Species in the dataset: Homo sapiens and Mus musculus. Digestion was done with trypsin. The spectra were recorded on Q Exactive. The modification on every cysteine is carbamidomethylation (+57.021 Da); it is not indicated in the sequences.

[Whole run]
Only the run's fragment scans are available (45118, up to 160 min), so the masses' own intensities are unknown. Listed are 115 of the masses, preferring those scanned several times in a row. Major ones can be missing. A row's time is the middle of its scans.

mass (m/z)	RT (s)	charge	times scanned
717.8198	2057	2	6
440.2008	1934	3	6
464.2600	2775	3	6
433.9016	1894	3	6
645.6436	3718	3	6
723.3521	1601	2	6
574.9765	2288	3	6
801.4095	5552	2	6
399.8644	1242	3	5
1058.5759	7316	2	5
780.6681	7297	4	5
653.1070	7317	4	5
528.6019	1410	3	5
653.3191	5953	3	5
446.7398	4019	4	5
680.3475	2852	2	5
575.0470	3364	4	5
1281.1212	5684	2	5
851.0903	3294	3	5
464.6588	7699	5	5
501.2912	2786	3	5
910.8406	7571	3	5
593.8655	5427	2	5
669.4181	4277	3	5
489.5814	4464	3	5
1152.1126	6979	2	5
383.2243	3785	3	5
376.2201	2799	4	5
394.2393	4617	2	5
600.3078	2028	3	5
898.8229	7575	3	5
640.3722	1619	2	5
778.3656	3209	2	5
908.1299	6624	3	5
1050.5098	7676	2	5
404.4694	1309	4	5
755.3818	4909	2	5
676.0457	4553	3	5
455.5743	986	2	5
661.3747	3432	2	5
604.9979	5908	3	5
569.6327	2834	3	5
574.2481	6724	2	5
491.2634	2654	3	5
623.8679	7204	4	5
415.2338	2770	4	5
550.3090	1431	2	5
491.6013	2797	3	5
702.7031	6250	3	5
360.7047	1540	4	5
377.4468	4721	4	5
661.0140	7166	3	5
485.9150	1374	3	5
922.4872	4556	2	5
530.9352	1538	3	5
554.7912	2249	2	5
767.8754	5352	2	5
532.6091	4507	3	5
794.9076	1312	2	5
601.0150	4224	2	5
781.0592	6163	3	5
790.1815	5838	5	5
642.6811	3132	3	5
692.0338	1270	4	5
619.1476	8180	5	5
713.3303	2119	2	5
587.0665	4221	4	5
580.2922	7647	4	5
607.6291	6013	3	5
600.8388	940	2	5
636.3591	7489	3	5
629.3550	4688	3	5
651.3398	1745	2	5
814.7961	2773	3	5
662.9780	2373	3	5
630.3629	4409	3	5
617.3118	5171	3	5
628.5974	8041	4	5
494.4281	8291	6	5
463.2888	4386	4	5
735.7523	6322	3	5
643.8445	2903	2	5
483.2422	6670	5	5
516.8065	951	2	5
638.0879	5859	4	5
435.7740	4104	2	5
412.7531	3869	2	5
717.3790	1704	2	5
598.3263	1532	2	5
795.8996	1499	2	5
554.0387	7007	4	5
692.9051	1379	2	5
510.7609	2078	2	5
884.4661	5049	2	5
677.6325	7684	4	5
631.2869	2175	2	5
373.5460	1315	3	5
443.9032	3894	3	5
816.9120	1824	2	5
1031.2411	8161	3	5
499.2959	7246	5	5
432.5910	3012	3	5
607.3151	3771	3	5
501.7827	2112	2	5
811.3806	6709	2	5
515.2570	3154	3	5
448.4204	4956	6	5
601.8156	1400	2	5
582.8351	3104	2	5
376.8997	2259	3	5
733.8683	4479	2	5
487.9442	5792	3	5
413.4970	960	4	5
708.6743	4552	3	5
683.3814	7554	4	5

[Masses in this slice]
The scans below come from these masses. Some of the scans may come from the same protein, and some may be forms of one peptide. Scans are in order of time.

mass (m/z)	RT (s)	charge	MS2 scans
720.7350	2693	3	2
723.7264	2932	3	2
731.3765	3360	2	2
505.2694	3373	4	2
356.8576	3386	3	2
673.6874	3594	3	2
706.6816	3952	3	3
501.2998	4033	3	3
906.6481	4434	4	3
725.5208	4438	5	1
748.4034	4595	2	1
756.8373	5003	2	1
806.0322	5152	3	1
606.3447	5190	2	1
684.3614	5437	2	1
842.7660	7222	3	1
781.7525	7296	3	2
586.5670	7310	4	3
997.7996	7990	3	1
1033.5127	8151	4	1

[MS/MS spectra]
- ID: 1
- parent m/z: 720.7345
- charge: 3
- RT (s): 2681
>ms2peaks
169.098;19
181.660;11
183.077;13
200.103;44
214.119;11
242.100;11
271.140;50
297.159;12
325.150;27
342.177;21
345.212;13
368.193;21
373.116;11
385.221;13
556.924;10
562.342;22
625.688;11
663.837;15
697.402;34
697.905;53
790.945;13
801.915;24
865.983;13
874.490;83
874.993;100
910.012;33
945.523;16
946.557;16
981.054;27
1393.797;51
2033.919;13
Marked peaks: y3+ = 345.212, y13+ = 1393.797, y13++ = 697.402, y17++ = 874.490, y18++ = 910.012, y19++ = 945.523, y20++ = 981.054, b2+ = 200.103, b3+ = 271.140, b4+ = 342.177, y17-NH3++ = 865.983, b2-NH3+ = 183.077, b4-NH3+ = 325.150, int. AP = 169.098, int. AAA = 214.119, int. PAQA = 368.193, y13++ isotope = 697.905, y17++ isotope = 874.993
Likeliest peptide: AQAAAPASVPAQAPKRTQAPTK (high, 90%)

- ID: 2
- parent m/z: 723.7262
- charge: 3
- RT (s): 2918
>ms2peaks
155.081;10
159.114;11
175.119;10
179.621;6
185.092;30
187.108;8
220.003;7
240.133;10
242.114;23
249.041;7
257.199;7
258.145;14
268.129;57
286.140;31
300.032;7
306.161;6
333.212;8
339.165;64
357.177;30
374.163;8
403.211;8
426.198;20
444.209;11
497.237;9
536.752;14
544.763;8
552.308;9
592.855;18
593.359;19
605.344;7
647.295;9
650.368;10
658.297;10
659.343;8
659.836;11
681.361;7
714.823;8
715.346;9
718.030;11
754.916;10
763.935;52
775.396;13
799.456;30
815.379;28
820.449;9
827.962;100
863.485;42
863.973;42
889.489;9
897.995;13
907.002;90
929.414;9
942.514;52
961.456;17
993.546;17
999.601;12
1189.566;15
Marked peaks: y3+ = 333.212, y9+ = 999.601, y11++ = 592.855, y12++ = 650.368, y15++ = 763.935, y16++ = 799.456, y17++ = 827.962, y18++ = 863.485, y19++ = 907.002, y20++ = 942.514, b2+ = 185.092, b3+ = 286.140, b4+ = 357.177, b5+ = 444.209, y19-H2O++ = 897.995, b3-H2O+ = 268.129, b4-H2O+ = 339.165, b5-H2O+ = 426.198, b6-H2O+ = 497.237, a3+ = 258.145, int. SV-CO = 159.114, int. SV = 187.108, y11++ isotope = 593.359
Likeliest peptide: (ac)-AATASAGAGGIDGKPRTSPKSVK (very high, 99%)

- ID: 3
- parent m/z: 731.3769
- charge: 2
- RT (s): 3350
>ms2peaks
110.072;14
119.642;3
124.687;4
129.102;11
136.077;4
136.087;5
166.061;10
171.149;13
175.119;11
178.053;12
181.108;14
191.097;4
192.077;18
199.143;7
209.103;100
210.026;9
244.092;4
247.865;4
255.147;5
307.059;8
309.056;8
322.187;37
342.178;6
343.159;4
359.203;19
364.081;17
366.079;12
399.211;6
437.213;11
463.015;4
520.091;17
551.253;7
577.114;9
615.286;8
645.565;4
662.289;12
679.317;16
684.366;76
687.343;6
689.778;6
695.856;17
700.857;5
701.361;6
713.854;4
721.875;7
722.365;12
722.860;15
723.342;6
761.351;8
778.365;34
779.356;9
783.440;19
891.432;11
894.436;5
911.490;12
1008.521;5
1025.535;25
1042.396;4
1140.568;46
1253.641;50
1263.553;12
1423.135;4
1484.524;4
Marked peaks: none made
Likeliest peptide: no peptide assigned

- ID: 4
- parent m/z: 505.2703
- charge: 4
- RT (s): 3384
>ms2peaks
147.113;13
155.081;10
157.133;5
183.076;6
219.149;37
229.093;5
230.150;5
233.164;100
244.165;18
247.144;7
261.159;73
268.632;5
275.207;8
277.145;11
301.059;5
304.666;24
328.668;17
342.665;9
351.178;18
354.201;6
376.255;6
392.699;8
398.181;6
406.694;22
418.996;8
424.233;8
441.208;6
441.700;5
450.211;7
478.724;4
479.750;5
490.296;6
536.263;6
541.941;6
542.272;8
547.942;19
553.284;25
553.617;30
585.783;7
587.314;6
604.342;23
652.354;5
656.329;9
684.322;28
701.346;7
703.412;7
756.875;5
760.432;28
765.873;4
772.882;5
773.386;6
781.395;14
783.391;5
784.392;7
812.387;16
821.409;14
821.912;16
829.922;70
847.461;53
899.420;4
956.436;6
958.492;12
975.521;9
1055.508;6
Marked peaks: y1+ = 147.113, y2+ = 275.207, y3+ = 376.255, y4+ = 490.296, y5+ = 604.342, y6+ = 703.412, y7+ = 760.432, y8+ = 847.461, y8++ = 424.233, y9+ = 975.521, y14++ = 781.395, y15++ = 829.922, y15+++ = 553.617, b2+ = 261.159, b15++ = 821.912, y5-NH3+ = 587.314, y9-NH3+ = 958.492, y9-NH3++ = 479.750, y14-NH3++ = 772.882, y15-NH3++ = 821.409, a2+ = 233.164, int. FV-CO = 219.149, int. NN = 229.093, int. TK = 230.150, int. FV = 247.144, int. PARNN = 553.284, int. PARNNM = 684.322, y14-NH3++ isotope = 773.386
Likeliest peptide: IFVPARNNMQSGVNNTKK (very high, 99%)

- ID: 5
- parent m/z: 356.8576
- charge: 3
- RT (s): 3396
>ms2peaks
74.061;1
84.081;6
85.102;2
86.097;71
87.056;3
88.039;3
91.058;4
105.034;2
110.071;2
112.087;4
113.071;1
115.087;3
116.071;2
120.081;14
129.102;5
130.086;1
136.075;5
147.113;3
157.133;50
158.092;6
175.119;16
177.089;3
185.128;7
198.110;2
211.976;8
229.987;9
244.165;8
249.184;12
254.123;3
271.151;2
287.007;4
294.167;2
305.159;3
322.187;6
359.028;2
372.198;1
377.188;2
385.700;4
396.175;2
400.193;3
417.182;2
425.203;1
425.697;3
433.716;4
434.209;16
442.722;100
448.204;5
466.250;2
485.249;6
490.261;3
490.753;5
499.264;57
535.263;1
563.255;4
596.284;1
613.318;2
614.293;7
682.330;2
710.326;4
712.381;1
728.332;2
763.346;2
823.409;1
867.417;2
Marked peaks: y1+ = 175.119, y2+ = 322.187, y3+ = 485.249, y4+ = 614.293, y5++ = 385.700, y6++ = 442.722, y7++ = 499.264, b2+ = 185.128, y1-NH3+ = 158.092, y2-NH3+ = 305.159, y4-H2O+ = 596.284, y5-NH3++ = 377.188, y6-NH3+ = 867.417, y6-H2O++ = 433.716, y6-NH3++ = 434.209, y7-H2O++ = 490.261, y7-NH3++ = 490.753, a2+ = 157.133, int. NR = 271.151, int. NRE = 400.193, int. NREY = 563.255, L/I immonium = 86.097, N immonium = 87.056, R-NH3 immonium = 112.087, F immonium = 120.081, Y immonium = 136.075
Likeliest peptide: ALNREYFR (very high, 99%)

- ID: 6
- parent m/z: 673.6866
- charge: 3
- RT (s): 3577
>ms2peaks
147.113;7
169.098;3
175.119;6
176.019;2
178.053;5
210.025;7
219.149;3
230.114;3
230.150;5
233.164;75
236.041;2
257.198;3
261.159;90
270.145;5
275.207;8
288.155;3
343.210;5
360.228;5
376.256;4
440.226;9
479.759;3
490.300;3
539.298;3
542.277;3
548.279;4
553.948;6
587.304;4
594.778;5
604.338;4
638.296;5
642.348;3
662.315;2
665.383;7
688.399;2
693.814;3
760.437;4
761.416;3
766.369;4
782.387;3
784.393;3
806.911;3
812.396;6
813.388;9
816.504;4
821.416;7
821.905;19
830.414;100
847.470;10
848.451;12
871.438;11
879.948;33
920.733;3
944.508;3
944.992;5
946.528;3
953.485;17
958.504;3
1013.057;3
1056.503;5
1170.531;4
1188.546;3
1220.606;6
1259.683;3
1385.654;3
Relative to scan 4, this peptide measures about 0.99 Da heavier. The peaks in common include that scan's b2+, y1+, y2+, y3+, y4+, y5+, y7+ and y8+. Moved by the same mass, divided by the ion's charge: that scan's y15++ to 830.414, y15+++ to 553.948.
Marked peaks: y1+ = 147.113, y2+ = 275.207, y3+ = 376.256, y4+ = 490.300, y5+ = 604.338, y7+ = 760.437, y8+ = 847.470, y11+ = 1220.606, y15++ = 830.414, y15+++ = 553.948, y16++ = 879.948, y17++ = 953.485, b2+ = 261.159, b3+ = 360.228, y2-H2O+ = 257.198, y9-NH3+ = 958.504, y15-H2O++ = 821.416, y15-NH3++ = 821.905, y16-NH3++ = 871.438, b15-H2O++ = 813.388, a2+ = 233.164, int. PA = 169.098, int. TK = 230.150, int. PARN(deam) = 440.226
Likeliest peptide: IFVPARN(deam)NMQSGVNNTKK (moderate, 70%) or IFVPARNN(deam)MQSGVNNTKK (very low, 5%) or IFVPAR(cit)NNMQSGVNNTKK (very low, 5%) or another sequence or form (very low, 20%)
The fragments leave the site open.

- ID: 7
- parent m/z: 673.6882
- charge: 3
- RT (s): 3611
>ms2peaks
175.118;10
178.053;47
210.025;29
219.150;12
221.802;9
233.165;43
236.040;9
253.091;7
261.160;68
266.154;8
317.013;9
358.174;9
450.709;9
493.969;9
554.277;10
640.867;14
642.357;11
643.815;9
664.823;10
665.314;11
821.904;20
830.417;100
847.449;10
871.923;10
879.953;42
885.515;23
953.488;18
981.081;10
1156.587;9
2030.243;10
Marked peaks: y10++ = 554.277, y15++ = 830.417, y16++ = 879.953, y17++ = 953.488, b2+ = 261.160, y15-NH3++ = 821.904, a2+ = 233.165
Likeliest peptide: IFVPARNNMQSGVN(deam)NTKK (very low, 20%) or IFVPARNNMQSGVNN(deam)TKK (very low, 20%) or IFVPARN(deam)NMQSGVNNTKK (very low, 5%) or IFVPARNNMQ(deam)SGVNNTKK (very low, 5%) or another sequence or form (low, 50%)
The fragments leave the site open.

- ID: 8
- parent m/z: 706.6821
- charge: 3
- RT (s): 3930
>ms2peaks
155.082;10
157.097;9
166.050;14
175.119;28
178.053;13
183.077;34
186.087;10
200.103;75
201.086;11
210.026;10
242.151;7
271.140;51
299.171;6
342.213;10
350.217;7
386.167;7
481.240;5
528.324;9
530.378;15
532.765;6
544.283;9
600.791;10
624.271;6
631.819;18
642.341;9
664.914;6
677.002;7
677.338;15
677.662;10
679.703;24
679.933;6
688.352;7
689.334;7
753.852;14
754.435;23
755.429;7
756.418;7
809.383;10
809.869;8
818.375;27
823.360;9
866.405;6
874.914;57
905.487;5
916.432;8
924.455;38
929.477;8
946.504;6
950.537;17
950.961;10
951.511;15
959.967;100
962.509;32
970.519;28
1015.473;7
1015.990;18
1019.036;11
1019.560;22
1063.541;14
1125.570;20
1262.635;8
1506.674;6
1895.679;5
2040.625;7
Marked peaks: y1+ = 175.119, y4+ = 530.378, y7+ = 905.487, y8+ = 962.509, y9+ = 1125.570, y10+ = 1262.635, y10++ = 631.819, y11++ = 689.334, y12++ = 753.852, y13++ = 818.375, y14++ = 874.914, y15++ = 924.455, y16++ = 959.967, b2+ = 200.103, b3+ = 271.140, y13-NH3++ = 809.869, y14-NH3++ = 866.405, y16-H2O++ = 950.961, b2-NH3+ = 183.077, int. QAV = 299.171
Likeliest peptide: AQAVLEEDHYGMEDVKKR (very high, 99%)

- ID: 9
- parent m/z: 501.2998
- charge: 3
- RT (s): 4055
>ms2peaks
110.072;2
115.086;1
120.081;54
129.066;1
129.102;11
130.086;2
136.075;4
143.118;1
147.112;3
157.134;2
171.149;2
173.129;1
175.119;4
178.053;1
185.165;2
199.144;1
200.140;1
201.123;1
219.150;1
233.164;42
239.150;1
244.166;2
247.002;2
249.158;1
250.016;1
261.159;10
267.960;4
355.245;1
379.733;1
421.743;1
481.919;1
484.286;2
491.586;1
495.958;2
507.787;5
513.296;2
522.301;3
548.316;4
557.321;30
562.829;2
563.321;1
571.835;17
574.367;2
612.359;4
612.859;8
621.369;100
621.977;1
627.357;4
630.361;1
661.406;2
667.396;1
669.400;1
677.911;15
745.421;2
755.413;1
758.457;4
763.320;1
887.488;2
Marked peaks: y1+ = 147.112, y5+ = 574.367, y7+ = 758.457, y7++ = 379.733, y8+ = 887.488, y9++ = 522.301, y10++ = 571.835, y11++ = 621.369, y12++ = 677.911, b2+ = 261.159, y1-H2O+ = 129.102, y1-NH3+ = 130.086, y3-NH3++ = 200.140, y9-H2O++ = 513.296, y10-H2O++ = 562.829, y10-NH3++ = 563.321, y11-H2O++ = 612.359, y11-NH3++ = 612.859, a2+ = 233.164, int. VV-CO = 171.149, int. VV = 199.144, int. VVR = 355.245, int. VVRE = 484.286, F immonium = 120.081
Likeliest peptide: FIVVREPSGTLRK (very high, 99%)

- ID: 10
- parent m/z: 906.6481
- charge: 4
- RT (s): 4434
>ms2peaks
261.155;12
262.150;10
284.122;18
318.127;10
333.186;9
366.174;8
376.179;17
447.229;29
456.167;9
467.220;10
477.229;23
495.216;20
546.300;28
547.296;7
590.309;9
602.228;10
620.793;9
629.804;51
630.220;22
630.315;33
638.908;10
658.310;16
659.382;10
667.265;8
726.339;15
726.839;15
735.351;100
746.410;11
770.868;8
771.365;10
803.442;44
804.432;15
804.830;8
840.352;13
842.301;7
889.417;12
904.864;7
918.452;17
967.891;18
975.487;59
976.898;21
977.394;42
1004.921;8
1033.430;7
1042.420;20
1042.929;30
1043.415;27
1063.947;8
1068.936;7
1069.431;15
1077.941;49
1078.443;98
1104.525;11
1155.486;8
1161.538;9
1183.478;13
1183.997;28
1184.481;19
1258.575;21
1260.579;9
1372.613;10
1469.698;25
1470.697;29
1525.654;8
Marked peaks: y2+ = 262.150, y3+ = 333.186, y4+ = 447.229, y5+ = 546.300, y6+ = 659.382, y7+ = 746.410, y8+ = 803.442, y9+ = 918.452, y10+ = 975.487, y11+ = 1104.525, y12+ = 1161.538, y13+ = 1258.575, y13++ = 629.804, y14++ = 658.310, y15+ = 1372.613, y16+ = 1469.698, y16++ = 735.351, y17++ = 770.868, b6+ = 630.220, b8+ = 842.301, b15++ = 804.830, b16++ = 840.352, b17++ = 904.864, b19++ = 976.898, b20++ = 1042.420, b21++ = 1077.941, b24++ = 1183.478, y13-H2O++ = 620.793, y16-H2O++ = 726.339, y16-NH3++ = 726.839, y23-H2O++ = 1063.947, b19-H2O++ = 967.891, b20-H2O++ = 1033.430, b21-H2O++ = 1068.936, b21-NH3++ = 1069.431, a6+ = 602.228, int. PGE = 284.122, int. PGGPG = 366.174, int. PGEGD = 456.167, int. PGGPGE = 495.216, y17++ isotope = 771.365, b19++ isotope = 977.394, b20++ isotope = 1042.929, b21++ isotope = 1078.443, y16+ isotope = 1470.697
Likeliest peptide: SSSCAHPDHTKEAAEAESGMAPGGPGEGDGSLVNASR (very high, 99%)

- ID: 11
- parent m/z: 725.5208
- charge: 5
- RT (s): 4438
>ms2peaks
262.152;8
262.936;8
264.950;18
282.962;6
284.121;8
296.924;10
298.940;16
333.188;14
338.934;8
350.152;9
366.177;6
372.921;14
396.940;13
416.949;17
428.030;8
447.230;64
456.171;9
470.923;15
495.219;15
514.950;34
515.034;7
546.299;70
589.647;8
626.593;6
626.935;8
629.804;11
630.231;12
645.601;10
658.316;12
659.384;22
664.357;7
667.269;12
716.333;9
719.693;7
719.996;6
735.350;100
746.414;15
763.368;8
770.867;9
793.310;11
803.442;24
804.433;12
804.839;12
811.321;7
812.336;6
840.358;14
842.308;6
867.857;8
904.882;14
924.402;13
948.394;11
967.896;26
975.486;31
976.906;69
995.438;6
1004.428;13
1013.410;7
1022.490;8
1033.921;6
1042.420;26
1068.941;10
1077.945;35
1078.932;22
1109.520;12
Same neutral mass as scan 10, at another charge and at about the same time. Recurring here: that scan's y6+, y7+, y8+, y10+, y13++, y14++, y16++ and y17++.
Marked peaks: y2+ = 262.152, y3+ = 333.188, y4+ = 447.230, y5+ = 546.299, y6+ = 659.384, y7+ = 746.414, y8+ = 803.442, y10+ = 975.486, y13++ = 629.804, y14++ = 658.316, y16++ = 735.350, y17++ = 770.867, b6+ = 630.231, b8+ = 842.308, b15++ = 804.839, b16++ = 840.358, b17++ = 904.882, b18++ = 948.394, b19++ = 976.906, b20++ = 1042.420, b21++ = 1077.945, b19-H2O++ = 967.896, b20-NH3++ = 1033.921, b21-H2O++ = 1068.941, int. PGGPG = 366.177, int. PGEGD = 456.171, int. PGGPGE = 495.219
Likeliest peptide: SSSCAHPDHTKEAAEAESGMAPGGPGEGDGSLVNASR (very high, 99%)

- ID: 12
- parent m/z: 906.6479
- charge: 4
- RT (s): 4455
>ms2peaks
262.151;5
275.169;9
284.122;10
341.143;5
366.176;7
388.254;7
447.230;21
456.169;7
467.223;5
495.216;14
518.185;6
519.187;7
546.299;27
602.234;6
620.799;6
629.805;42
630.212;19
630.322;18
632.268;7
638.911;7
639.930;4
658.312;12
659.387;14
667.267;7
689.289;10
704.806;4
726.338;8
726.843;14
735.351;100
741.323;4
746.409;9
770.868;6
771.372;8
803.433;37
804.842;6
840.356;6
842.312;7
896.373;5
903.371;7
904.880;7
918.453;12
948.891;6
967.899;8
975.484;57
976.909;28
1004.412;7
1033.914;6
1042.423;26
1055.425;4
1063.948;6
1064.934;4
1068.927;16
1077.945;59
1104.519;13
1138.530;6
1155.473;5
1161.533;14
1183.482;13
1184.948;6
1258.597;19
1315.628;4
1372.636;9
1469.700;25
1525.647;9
The same precursor as scan 10 and at about the same time. Shared peaks include scan 10's y12+, y13+, y13++, y14++, y15+, y16+, y16++ and y17++.
Marked peaks: y2+ = 262.151, y4+ = 447.230, y5+ = 546.299, y6+ = 659.387, y7+ = 746.409, y8+ = 803.433, y9+ = 918.453, y10+ = 975.484, y11+ = 1104.519, y12+ = 1161.533, y13+ = 1258.597, y13++ = 629.805, y14+ = 1315.628, y14++ = 658.312, y15+ = 1372.636, y16+ = 1469.700, y16++ = 735.351, y17++ = 770.868, b8+ = 842.312, b13++ = 704.806, b15++ = 804.842, b16++ = 840.356, b17++ = 904.880, b19++ = 976.909, b20++ = 1042.423, b21++ = 1077.945, b24++ = 1183.482, y13-H2O++ = 620.799, y16-H2O++ = 726.338, y16-NH3++ = 726.843, b17-NH3++ = 896.373, b19-H2O++ = 967.899, b20-NH3++ = 1033.914, b21-H2O++ = 1068.927, int. PGE = 284.122, int. GPGE = 341.143, int. PGGPG = 366.176, int. PGEGD = 456.169, int. PGGPGE = 495.216, y17++ isotope = 771.372
Likeliest peptide: SSSCAHPDHTKEAAEAESGMAPGGPGEGDGSLVNASR (very high, 99%)

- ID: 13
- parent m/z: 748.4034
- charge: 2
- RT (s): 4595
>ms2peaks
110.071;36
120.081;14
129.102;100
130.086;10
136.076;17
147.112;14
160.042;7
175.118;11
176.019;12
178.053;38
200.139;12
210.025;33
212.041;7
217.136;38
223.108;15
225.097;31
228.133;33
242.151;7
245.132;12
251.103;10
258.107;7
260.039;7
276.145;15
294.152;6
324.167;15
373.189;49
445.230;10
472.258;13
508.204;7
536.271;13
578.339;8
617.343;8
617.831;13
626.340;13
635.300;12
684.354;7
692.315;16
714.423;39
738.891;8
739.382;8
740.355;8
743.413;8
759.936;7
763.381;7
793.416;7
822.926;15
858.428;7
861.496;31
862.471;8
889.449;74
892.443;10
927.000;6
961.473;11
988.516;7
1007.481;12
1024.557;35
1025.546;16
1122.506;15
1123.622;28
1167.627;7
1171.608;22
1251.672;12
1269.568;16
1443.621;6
Marked peaks: y1+ = 147.112, y6+ = 714.423, y7+ = 861.496, y8+ = 1024.557, y9+ = 1123.622, y10+ = 1251.672, y10++ = 626.340, b2+ = 245.132, b3+ = 373.189, b4+ = 472.258, y1-H2O+ = 129.102, y1-NH3+ = 130.086, y10-H2O++ = 617.343, y10-NH3++ = 617.831, a2+ = 217.136, F immonium = 120.081, Y immonium = 136.076
Likeliest peptide: MIQVYFPKEGRK (high, 90%)

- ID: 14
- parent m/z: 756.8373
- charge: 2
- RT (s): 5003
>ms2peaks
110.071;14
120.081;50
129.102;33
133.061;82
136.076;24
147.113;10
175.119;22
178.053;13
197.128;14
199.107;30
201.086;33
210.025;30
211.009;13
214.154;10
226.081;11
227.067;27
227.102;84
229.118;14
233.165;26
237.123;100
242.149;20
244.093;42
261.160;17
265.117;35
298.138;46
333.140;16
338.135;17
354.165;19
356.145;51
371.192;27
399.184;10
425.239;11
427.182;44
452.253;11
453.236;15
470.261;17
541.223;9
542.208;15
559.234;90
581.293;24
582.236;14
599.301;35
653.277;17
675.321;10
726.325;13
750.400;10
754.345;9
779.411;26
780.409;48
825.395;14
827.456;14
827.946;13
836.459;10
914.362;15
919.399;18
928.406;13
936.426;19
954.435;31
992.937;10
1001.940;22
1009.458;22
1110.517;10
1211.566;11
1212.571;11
Marked peaks: y1+ = 133.061, y3+ = 333.140, y5+ = 559.234, b2+ = 242.149, b3+ = 371.192, b4+ = 470.261, b5+ = 599.301, b7+ = 825.395, b8+ = 954.435, y2-H2O+ = 244.093, y5-H2O+ = 541.223, y5-NH3+ = 542.208, b3-NH3+ = 354.165, b4-H2O+ = 452.253, b4-NH3+ = 453.236, b5-H2O+ = 581.293, b8-H2O+ = 936.426, a2+ = 214.154, int. PEA = 298.138, int. EPE-H2O = 338.135, int. EPE = 356.145, int. EPEA = 427.182, int. PEEPE = 582.236, int. PEEPEA = 653.277
Likeliest peptide: QLEVEPEEPEAEN (very high, 99%)

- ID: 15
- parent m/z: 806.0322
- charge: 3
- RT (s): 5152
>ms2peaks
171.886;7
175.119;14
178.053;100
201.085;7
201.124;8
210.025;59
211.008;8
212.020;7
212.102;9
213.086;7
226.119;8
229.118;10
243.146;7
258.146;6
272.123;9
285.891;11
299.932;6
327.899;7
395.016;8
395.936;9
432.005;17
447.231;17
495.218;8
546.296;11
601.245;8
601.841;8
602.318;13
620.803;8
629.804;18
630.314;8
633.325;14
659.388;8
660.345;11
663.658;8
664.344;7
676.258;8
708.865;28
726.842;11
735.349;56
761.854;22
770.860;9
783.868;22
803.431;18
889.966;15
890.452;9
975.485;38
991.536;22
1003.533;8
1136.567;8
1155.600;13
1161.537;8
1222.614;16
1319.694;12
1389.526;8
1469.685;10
Relative to scan 12, the neutral mass is about 1207.49 Da lighter. Shared peaks include scan 12's y6+, y8+, y10+, y12+, y13++, y16+, y16++ and y17++.
Marked peaks: y1+ = 175.119, y4+ = 447.231, y5+ = 546.296, y6+ = 659.388, y8+ = 803.431, y10+ = 975.485, y12+ = 1161.537, y13++ = 629.804, y16+ = 1469.685, y16++ = 735.349, y17++ = 770.860, b2+ = 201.085, b3+ = 272.123, b6+ = 601.245, y13-H2O++ = 620.803, y16-NH3++ = 726.842, y17-H2O++ = 761.854, int. PGG = 212.102, int. APG = 226.119, int. GSL = 258.146, int. PGGPGE = 495.218
Likeliest peptide: EAAEAESGMAPGGPGEGDGSLVNASR (high, 90%)

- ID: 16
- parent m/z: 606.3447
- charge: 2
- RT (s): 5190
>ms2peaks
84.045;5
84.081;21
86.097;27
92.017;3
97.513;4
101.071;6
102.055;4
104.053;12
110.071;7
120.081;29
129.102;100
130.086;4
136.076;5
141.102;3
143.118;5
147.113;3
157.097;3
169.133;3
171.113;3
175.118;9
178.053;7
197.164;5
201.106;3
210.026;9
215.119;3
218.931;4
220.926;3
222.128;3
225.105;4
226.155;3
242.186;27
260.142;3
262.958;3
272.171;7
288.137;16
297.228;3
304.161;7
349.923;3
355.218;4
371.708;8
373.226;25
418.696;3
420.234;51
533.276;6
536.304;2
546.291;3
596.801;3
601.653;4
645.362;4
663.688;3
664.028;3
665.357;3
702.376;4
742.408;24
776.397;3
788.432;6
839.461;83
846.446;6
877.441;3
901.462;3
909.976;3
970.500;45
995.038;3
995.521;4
Marked peaks: y1+ = 175.118, y2+ = 304.161, y4+ = 546.291, y6+ = 742.408, y6++ = 371.708, y7+ = 839.461, y7++ = 420.234, y8+ = 970.500, b2+ = 242.186, b3+ = 373.226, b3-H2O+ = 355.218, int. KM = 260.142, int. PPVLE = 536.304, E-H2O immonium = 84.045, K-NH3 immonium = 84.081, L/I immonium = 86.097, E immonium = 102.055, M immonium = 104.053
Likeliest peptide: LKMPPVLEER (very high, 99%)

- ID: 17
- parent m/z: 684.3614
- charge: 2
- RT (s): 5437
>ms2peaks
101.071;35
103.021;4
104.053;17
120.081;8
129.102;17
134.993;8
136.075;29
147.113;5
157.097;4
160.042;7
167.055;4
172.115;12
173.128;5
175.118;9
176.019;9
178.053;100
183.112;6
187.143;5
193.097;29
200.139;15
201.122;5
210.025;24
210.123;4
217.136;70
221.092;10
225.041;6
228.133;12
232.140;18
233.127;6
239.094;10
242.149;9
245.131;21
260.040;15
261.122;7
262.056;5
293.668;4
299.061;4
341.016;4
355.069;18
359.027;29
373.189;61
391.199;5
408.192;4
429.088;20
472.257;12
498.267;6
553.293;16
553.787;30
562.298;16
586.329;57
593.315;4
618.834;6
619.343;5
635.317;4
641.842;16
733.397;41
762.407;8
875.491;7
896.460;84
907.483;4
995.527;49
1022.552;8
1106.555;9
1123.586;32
Against scan 13, the neutral mass is about 128.08 Da lighter. Recurring here: scan 13's b2+, b3+ and b4+. Shifted by that mass: that scan's y6+ to 586.329 (y5+ here), y7+ to 733.397 (y6+ here), y8+ to 896.460 (y7+ here), y9+ to 995.527 (y8+ here), y10+ to 1123.586 (y9+ here).
Marked peaks: y1+ = 175.118, y2+ = 232.140, y5+ = 586.329, y5++ = 293.668, y6+ = 733.397, y7+ = 896.460, y8+ = 995.527, y8++ = 498.267, y9+ = 1123.586, y9++ = 562.298, y10++ = 618.834, b2+ = 245.131, b3+ = 373.189, b4+ = 472.257, b5+ = 635.317, y9-NH3+ = 1106.555, y9-H2O++ = 553.293, y9-NH3++ = 553.787, a2+ = 217.136, int. QV-CO = 200.139, int. QV = 228.133, int. IQ = 242.149, int. QVY = 391.199, int. YFP = 408.192, Q immonium = 101.071, M immonium = 104.053, F immonium = 120.081, Y immonium = 136.075
Likeliest peptide: MIQVYFPKEGR (very high, 99%)

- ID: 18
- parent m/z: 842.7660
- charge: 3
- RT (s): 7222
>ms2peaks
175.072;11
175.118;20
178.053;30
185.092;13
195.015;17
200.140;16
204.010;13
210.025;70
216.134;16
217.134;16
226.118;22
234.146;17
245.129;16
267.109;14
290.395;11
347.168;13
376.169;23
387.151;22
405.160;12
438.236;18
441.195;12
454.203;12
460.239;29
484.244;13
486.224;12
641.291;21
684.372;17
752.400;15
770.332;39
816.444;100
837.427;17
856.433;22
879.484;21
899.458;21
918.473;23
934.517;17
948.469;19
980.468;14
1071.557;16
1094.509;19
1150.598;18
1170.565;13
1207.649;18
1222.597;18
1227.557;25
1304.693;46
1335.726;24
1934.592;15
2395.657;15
Marked peaks: y2+ = 234.146, y8+ = 816.444, y11+ = 1207.649, y12+ = 1304.693, b4+ = 405.160, b6+ = 641.291, b7+ = 770.332, b9+ = 980.468, b10+ = 1094.509, b11+ = 1222.597, y2-H2O+ = 216.134, y17-H2O++ = 934.517, b4-H2O+ = 387.151, b5-H2O+ = 486.224, a2+ = 175.072, int. PFM = 376.169, int. PSLAD = 484.244
Likeliest peptide: DSTTVHEPINKPFMLPSLADVSK (high, 90%)

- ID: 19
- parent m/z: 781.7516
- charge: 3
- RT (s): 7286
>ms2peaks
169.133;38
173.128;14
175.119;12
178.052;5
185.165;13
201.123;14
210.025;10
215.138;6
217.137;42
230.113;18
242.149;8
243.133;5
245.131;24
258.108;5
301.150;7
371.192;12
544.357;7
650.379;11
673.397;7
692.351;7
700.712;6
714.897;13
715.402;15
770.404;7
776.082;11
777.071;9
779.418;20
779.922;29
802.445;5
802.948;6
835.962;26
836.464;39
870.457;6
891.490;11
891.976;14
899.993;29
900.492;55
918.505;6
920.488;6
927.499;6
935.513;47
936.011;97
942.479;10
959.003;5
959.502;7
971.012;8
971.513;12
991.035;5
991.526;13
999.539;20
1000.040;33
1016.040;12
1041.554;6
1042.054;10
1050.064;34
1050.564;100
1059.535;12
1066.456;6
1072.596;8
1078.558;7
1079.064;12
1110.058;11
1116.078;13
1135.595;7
Marked peaks: y1+ = 175.119, y5+ = 544.357, y6+ = 673.397, y12++ = 650.379, y13++ = 714.897, y14++ = 779.418, y15++ = 835.962, y16++ = 899.993, y17++ = 935.513, y18++ = 999.539, y19++ = 1050.064, b2+ = 245.131, y18-NH3++ = 991.035, y19-NH3++ = 1041.554, a2+ = 217.137, precursor-NH3+++ = 776.082, int. TQA = 301.150, int. QLE = 371.192, y13++ isotope = 715.402, y14++ isotope = 779.922, y15++ isotope = 836.464, y16++ isotope = 900.492, y17++ isotope = 936.011, y18++ isotope = 1000.040, y19-NH3++ isotope = 1042.054
Likeliest peptide: LMTQAQLEEATRQAVEAAKVR (very high, 99%)

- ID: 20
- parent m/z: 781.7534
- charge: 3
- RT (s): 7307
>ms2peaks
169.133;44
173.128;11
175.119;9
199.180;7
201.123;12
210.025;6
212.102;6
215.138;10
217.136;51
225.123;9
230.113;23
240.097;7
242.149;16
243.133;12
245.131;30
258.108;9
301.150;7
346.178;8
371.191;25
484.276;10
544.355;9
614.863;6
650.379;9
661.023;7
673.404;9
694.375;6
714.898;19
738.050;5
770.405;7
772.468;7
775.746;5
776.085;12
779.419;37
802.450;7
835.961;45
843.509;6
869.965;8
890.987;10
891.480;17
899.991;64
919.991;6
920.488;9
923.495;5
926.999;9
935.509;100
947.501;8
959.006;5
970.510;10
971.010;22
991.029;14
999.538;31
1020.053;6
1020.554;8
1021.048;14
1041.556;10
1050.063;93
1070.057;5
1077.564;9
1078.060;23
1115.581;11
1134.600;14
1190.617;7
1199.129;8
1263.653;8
The same precursor as scan 19 and at about the same time. Recurring here: that scan's y12++, y13++, y14++, y15++, y16++, y17++, y18++ and y19++.
Marked peaks: y1+ = 175.119, y5+ = 544.355, y6+ = 673.404, y7+ = 772.468, y8+ = 843.509, y11++ = 614.863, y12++ = 650.379, y13++ = 714.898, y14++ = 779.419, y15++ = 835.961, y16++ = 899.991, y17++ = 935.509, y18++ = 999.538, y19++ = 1050.063, y20++ = 1115.581, b2+ = 245.131, b3+ = 346.178, y16-H2O++ = 890.987, y16-NH3++ = 891.480, y17-NH3++ = 926.999, y18-NH3++ = 991.029, y19-NH3++ = 1041.556, a2+ = 217.136, precursor-H2O+++ = 775.746, int. TQ-H2O = 212.102, int. LE-CO = 215.138, int. LE-H2O = 225.123, int. TQ = 230.113, int. QL = 242.149, int. LE = 243.133, int. TQA = 301.150, int. QLE = 371.191, precursor-H2O+++ isotope = 776.085
Likeliest peptide: LMTQAQLEEATRQAVEAAKVR (very high, 99%)

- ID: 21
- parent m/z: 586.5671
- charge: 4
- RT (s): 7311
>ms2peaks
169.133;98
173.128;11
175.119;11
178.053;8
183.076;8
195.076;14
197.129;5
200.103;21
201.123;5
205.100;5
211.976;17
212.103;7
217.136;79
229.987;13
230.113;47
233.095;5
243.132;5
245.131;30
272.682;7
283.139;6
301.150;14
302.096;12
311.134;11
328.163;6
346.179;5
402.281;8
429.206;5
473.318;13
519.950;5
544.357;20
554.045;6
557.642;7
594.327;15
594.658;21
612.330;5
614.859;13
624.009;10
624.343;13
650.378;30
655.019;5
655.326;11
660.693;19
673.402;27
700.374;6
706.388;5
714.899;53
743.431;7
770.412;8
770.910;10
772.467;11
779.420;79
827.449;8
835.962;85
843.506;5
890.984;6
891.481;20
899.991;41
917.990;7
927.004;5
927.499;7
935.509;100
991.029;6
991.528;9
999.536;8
Same neutral mass as scan 20, at another charge and at about the same time. Recurring here: that scan's y11++, y12++, y13++, y14++, y15++, y16++, y17++ and y18++.
Marked peaks: y1+ = 175.119, y3+ = 402.281, y4+ = 473.318, y5+ = 544.357, y5++ = 272.682, y6+ = 673.402, y7+ = 772.467, y8+ = 843.506, y11++ = 614.859, y12++ = 650.378, y13++ = 714.899, y14++ = 779.420, y14+++ = 519.950, y15++ = 835.962, y15+++ = 557.642, y16++ = 899.991, y17++ = 935.509, y17+++ = 624.009, y18++ = 999.536, y19+++ = 700.374, b2+ = 245.131, b3+ = 346.179, y13-NH3++ = 706.388, y14-H2O++ = 770.412, y14-NH3++ = 770.910, y15-NH3++ = 827.449, y16-H2O++ = 890.984, y16-NH3++ = 891.481, y17-NH3++ = 927.004, y18-NH3++ = 991.029, b6-H2O+ = 655.326, a2+ = 217.136, int. QA = 200.103, int. MT-CO = 205.100, int. TQ-H2O = 212.103, int. TQ = 230.113, int. MT = 233.095, int. LE = 243.132, int. TQA-H2O = 283.139, int. TQA = 301.150, int. QAQ = 328.163, int. TQAQ = 429.206, y17+++ isotope = 624.343, y17-NH3++ isotope = 927.499, y18-NH3++ isotope = 991.528
Likeliest peptide: LMTQAQLEEATRQAVEAAKVR (very high, 99%)

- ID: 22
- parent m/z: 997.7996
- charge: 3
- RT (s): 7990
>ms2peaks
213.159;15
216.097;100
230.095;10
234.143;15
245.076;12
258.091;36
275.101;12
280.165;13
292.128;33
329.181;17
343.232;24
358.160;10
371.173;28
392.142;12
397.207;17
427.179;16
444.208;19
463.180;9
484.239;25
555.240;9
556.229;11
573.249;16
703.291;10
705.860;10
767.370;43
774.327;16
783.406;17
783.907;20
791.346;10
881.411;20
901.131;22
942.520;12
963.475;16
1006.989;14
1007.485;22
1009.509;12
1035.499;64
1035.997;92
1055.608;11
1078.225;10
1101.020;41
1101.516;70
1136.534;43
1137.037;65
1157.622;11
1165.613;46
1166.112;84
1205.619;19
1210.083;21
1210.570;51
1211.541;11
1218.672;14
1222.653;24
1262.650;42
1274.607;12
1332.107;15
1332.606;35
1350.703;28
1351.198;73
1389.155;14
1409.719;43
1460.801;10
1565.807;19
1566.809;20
Marked peaks: y2+ = 234.143, y3+ = 397.207, y4+ = 484.239, y6+ = 767.370, y7+ = 881.411, y8+ = 1009.509, y10+ = 1205.619, y11+ = 1262.650, y12+ = 1409.719, y14+ = 1565.807, y14++ = 783.406, y18++ = 963.475, y19++ = 1006.989, y20++ = 1035.499, y21++ = 1101.020, y22++ = 1136.534, y25++ = 1332.107, b2+ = 216.097, b3+ = 329.181, b4+ = 444.208, b5+ = 573.249, b4-NH3+ = 427.179, b5-H2O+ = 555.240, b5-NH3+ = 556.229, b6-NH3+ = 703.291, b7-NH3+ = 774.327, int. DE = 245.076, int. LDE = 358.160, int. PWS = 371.173, int. DEF = 392.142, int. DEFA = 463.180, y14++ isotope = 783.907, y19++ isotope = 1007.485, y20++ isotope = 1035.997, y21++ isotope = 1101.516, y22++ isotope = 1137.037, y25++ isotope = 1332.606, y14+ isotope = 1566.809
Likeliest peptide: TNLDEFAMGSGSTDGVFGPVKNPWSYSK (very high, 99%)
Looks chimeric with: YQPCLPSTQEDVINKYLEATGQLPVK, 3+, precursor 997.84. Ions: b2+ = 292.128, y3+ = 343.232, y9+ = 942.520, y10+ = 1055.608, y11+ = 1218.672, y13+ = 1460.801

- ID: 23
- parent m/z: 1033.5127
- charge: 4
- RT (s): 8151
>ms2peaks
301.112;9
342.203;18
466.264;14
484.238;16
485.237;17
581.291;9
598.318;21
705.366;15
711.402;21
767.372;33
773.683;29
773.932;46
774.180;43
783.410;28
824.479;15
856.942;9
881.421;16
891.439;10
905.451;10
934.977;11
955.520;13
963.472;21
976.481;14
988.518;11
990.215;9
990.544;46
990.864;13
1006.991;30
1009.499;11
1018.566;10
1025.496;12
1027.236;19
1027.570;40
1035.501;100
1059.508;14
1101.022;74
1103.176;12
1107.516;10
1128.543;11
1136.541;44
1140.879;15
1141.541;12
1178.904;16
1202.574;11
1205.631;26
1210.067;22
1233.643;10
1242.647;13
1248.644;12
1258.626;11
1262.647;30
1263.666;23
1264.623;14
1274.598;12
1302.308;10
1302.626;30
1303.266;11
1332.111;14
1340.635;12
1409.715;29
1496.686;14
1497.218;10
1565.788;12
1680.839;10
Compared with scan 22, this peptide measures about 1139.64 Da heavier. The peaks in common include that scan's y14+, y14++, y18++, y19++, y20++, y21++, y22++ and y25++.
Marked peaks: y4+ = 484.238, y6+ = 767.372, y7+ = 881.421, y8+ = 1009.499, y10+ = 1205.631, y11+ = 1262.647, y12+ = 1409.715, y12++ = 705.366, y14+ = 1565.788, y14++ = 783.410, y15+ = 1680.839, y16++ = 891.439, y17++ = 934.977, y18++ = 963.472, y19++ = 1006.991, y20++ = 1035.501, y21++ = 1101.022, y22++ = 1136.541, y23++ = 1210.067, y24++ = 1274.598, y25++ = 1332.111, y30+++ = 1059.508, y31+++ = 1103.176, y32+++ = 1140.879, y37+++ = 1302.308, b3+ = 342.203, b6+ = 598.318, b7+ = 711.402, b8+ = 824.479, b9+ = 955.520, b16++ = 856.942, b6-NH3+ = 581.291, int. DQG = 301.112
Likeliest peptide: LLDQGALLMGKTNLDEFAMGSGSTDGVFGPVKNPWSYSK (very high, 99%)

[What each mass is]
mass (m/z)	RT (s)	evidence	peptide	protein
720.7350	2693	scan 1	AQAAAPASVPAQAPKRTQAPTK	RPL29
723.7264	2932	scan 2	(ac)-AATASAGAGGIDGKPRTSPKSVK	SLC25A11
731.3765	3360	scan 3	unknown	-
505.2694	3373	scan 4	IFVPARNNMQSGVNNTKK	NDUFS4
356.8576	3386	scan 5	ALNREYFR	LONP1
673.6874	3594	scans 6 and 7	IFVPARN(deam)NMQSGVNNTKK (site uncertain)	NDUFS4
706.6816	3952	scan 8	AQAVLEEDHYGMEDVKKR	LONP1
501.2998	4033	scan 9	FIVVREPSGTLRK	MRPS22
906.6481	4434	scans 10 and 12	SSSCAHPDHTKEAAEAESGMAPGGPGEGDGSLVNASR	DHX30
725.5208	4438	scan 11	SSSCAHPDHTKEAAEAESGMAPGGPGEGDGSLVNASR	DHX30
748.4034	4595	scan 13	MIQVYFPKEGRK	MRPS22
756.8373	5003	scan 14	QLEVEPEEPEAEN	LONP1
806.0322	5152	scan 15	EAAEAESGMAPGGPGEGDGSLVNASR	DHX30
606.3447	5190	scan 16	LKMPPVLEER	MRPS22
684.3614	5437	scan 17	MIQVYFPKEGR	MRPS22
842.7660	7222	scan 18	DSTTVHEPINKPFMLPSLADVSK	QRSL1
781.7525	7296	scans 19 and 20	LMTQAQLEEATRQAVEAAKVR	MRPS22
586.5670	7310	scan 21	LMTQAQLEEATRQAVEAAKVR	MRPS22
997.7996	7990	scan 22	TNLDEFAMGSGSTDGVFGPVKNPWSYSK	QRSL1
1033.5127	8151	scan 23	LLDQGALLMGKTNLDEFAMGSGSTDGVFGPVKNPWSYSK	QRSL1

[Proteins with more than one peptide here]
- Scans 5, 8 and 14: 3 peptides of Lon protease homolog, mitochondrial (LONP1, P36776). These scans cover residues 219-231, 483-500 and 539-546 of its 959 residues.
- Scans 9, 13, 16, 17, 19, 20 and 21: 5 peptides of Small ribosomal subunit protein mS22 (MRPS22, P82650). These scans cover residues 105-135, 171-183 and 192-203 of its 360 residues.
- Scans 10, 11, 12 and 15: 2 peptides of Isoform 2 of ATP-dependent RNA helicase DHX30 (DHX30, Q7L2E3-2). These scans cover residues 36-72 of its 1222 residues.
- Scans 18, 22 and 23: 3 peptides of Glutamyl-tRNA(Gln) amidotransferase subunit A, mitochondrial (QRSL1, Q9H0R6). These scans cover residues 108-146 and 254-276 of its 528 residues.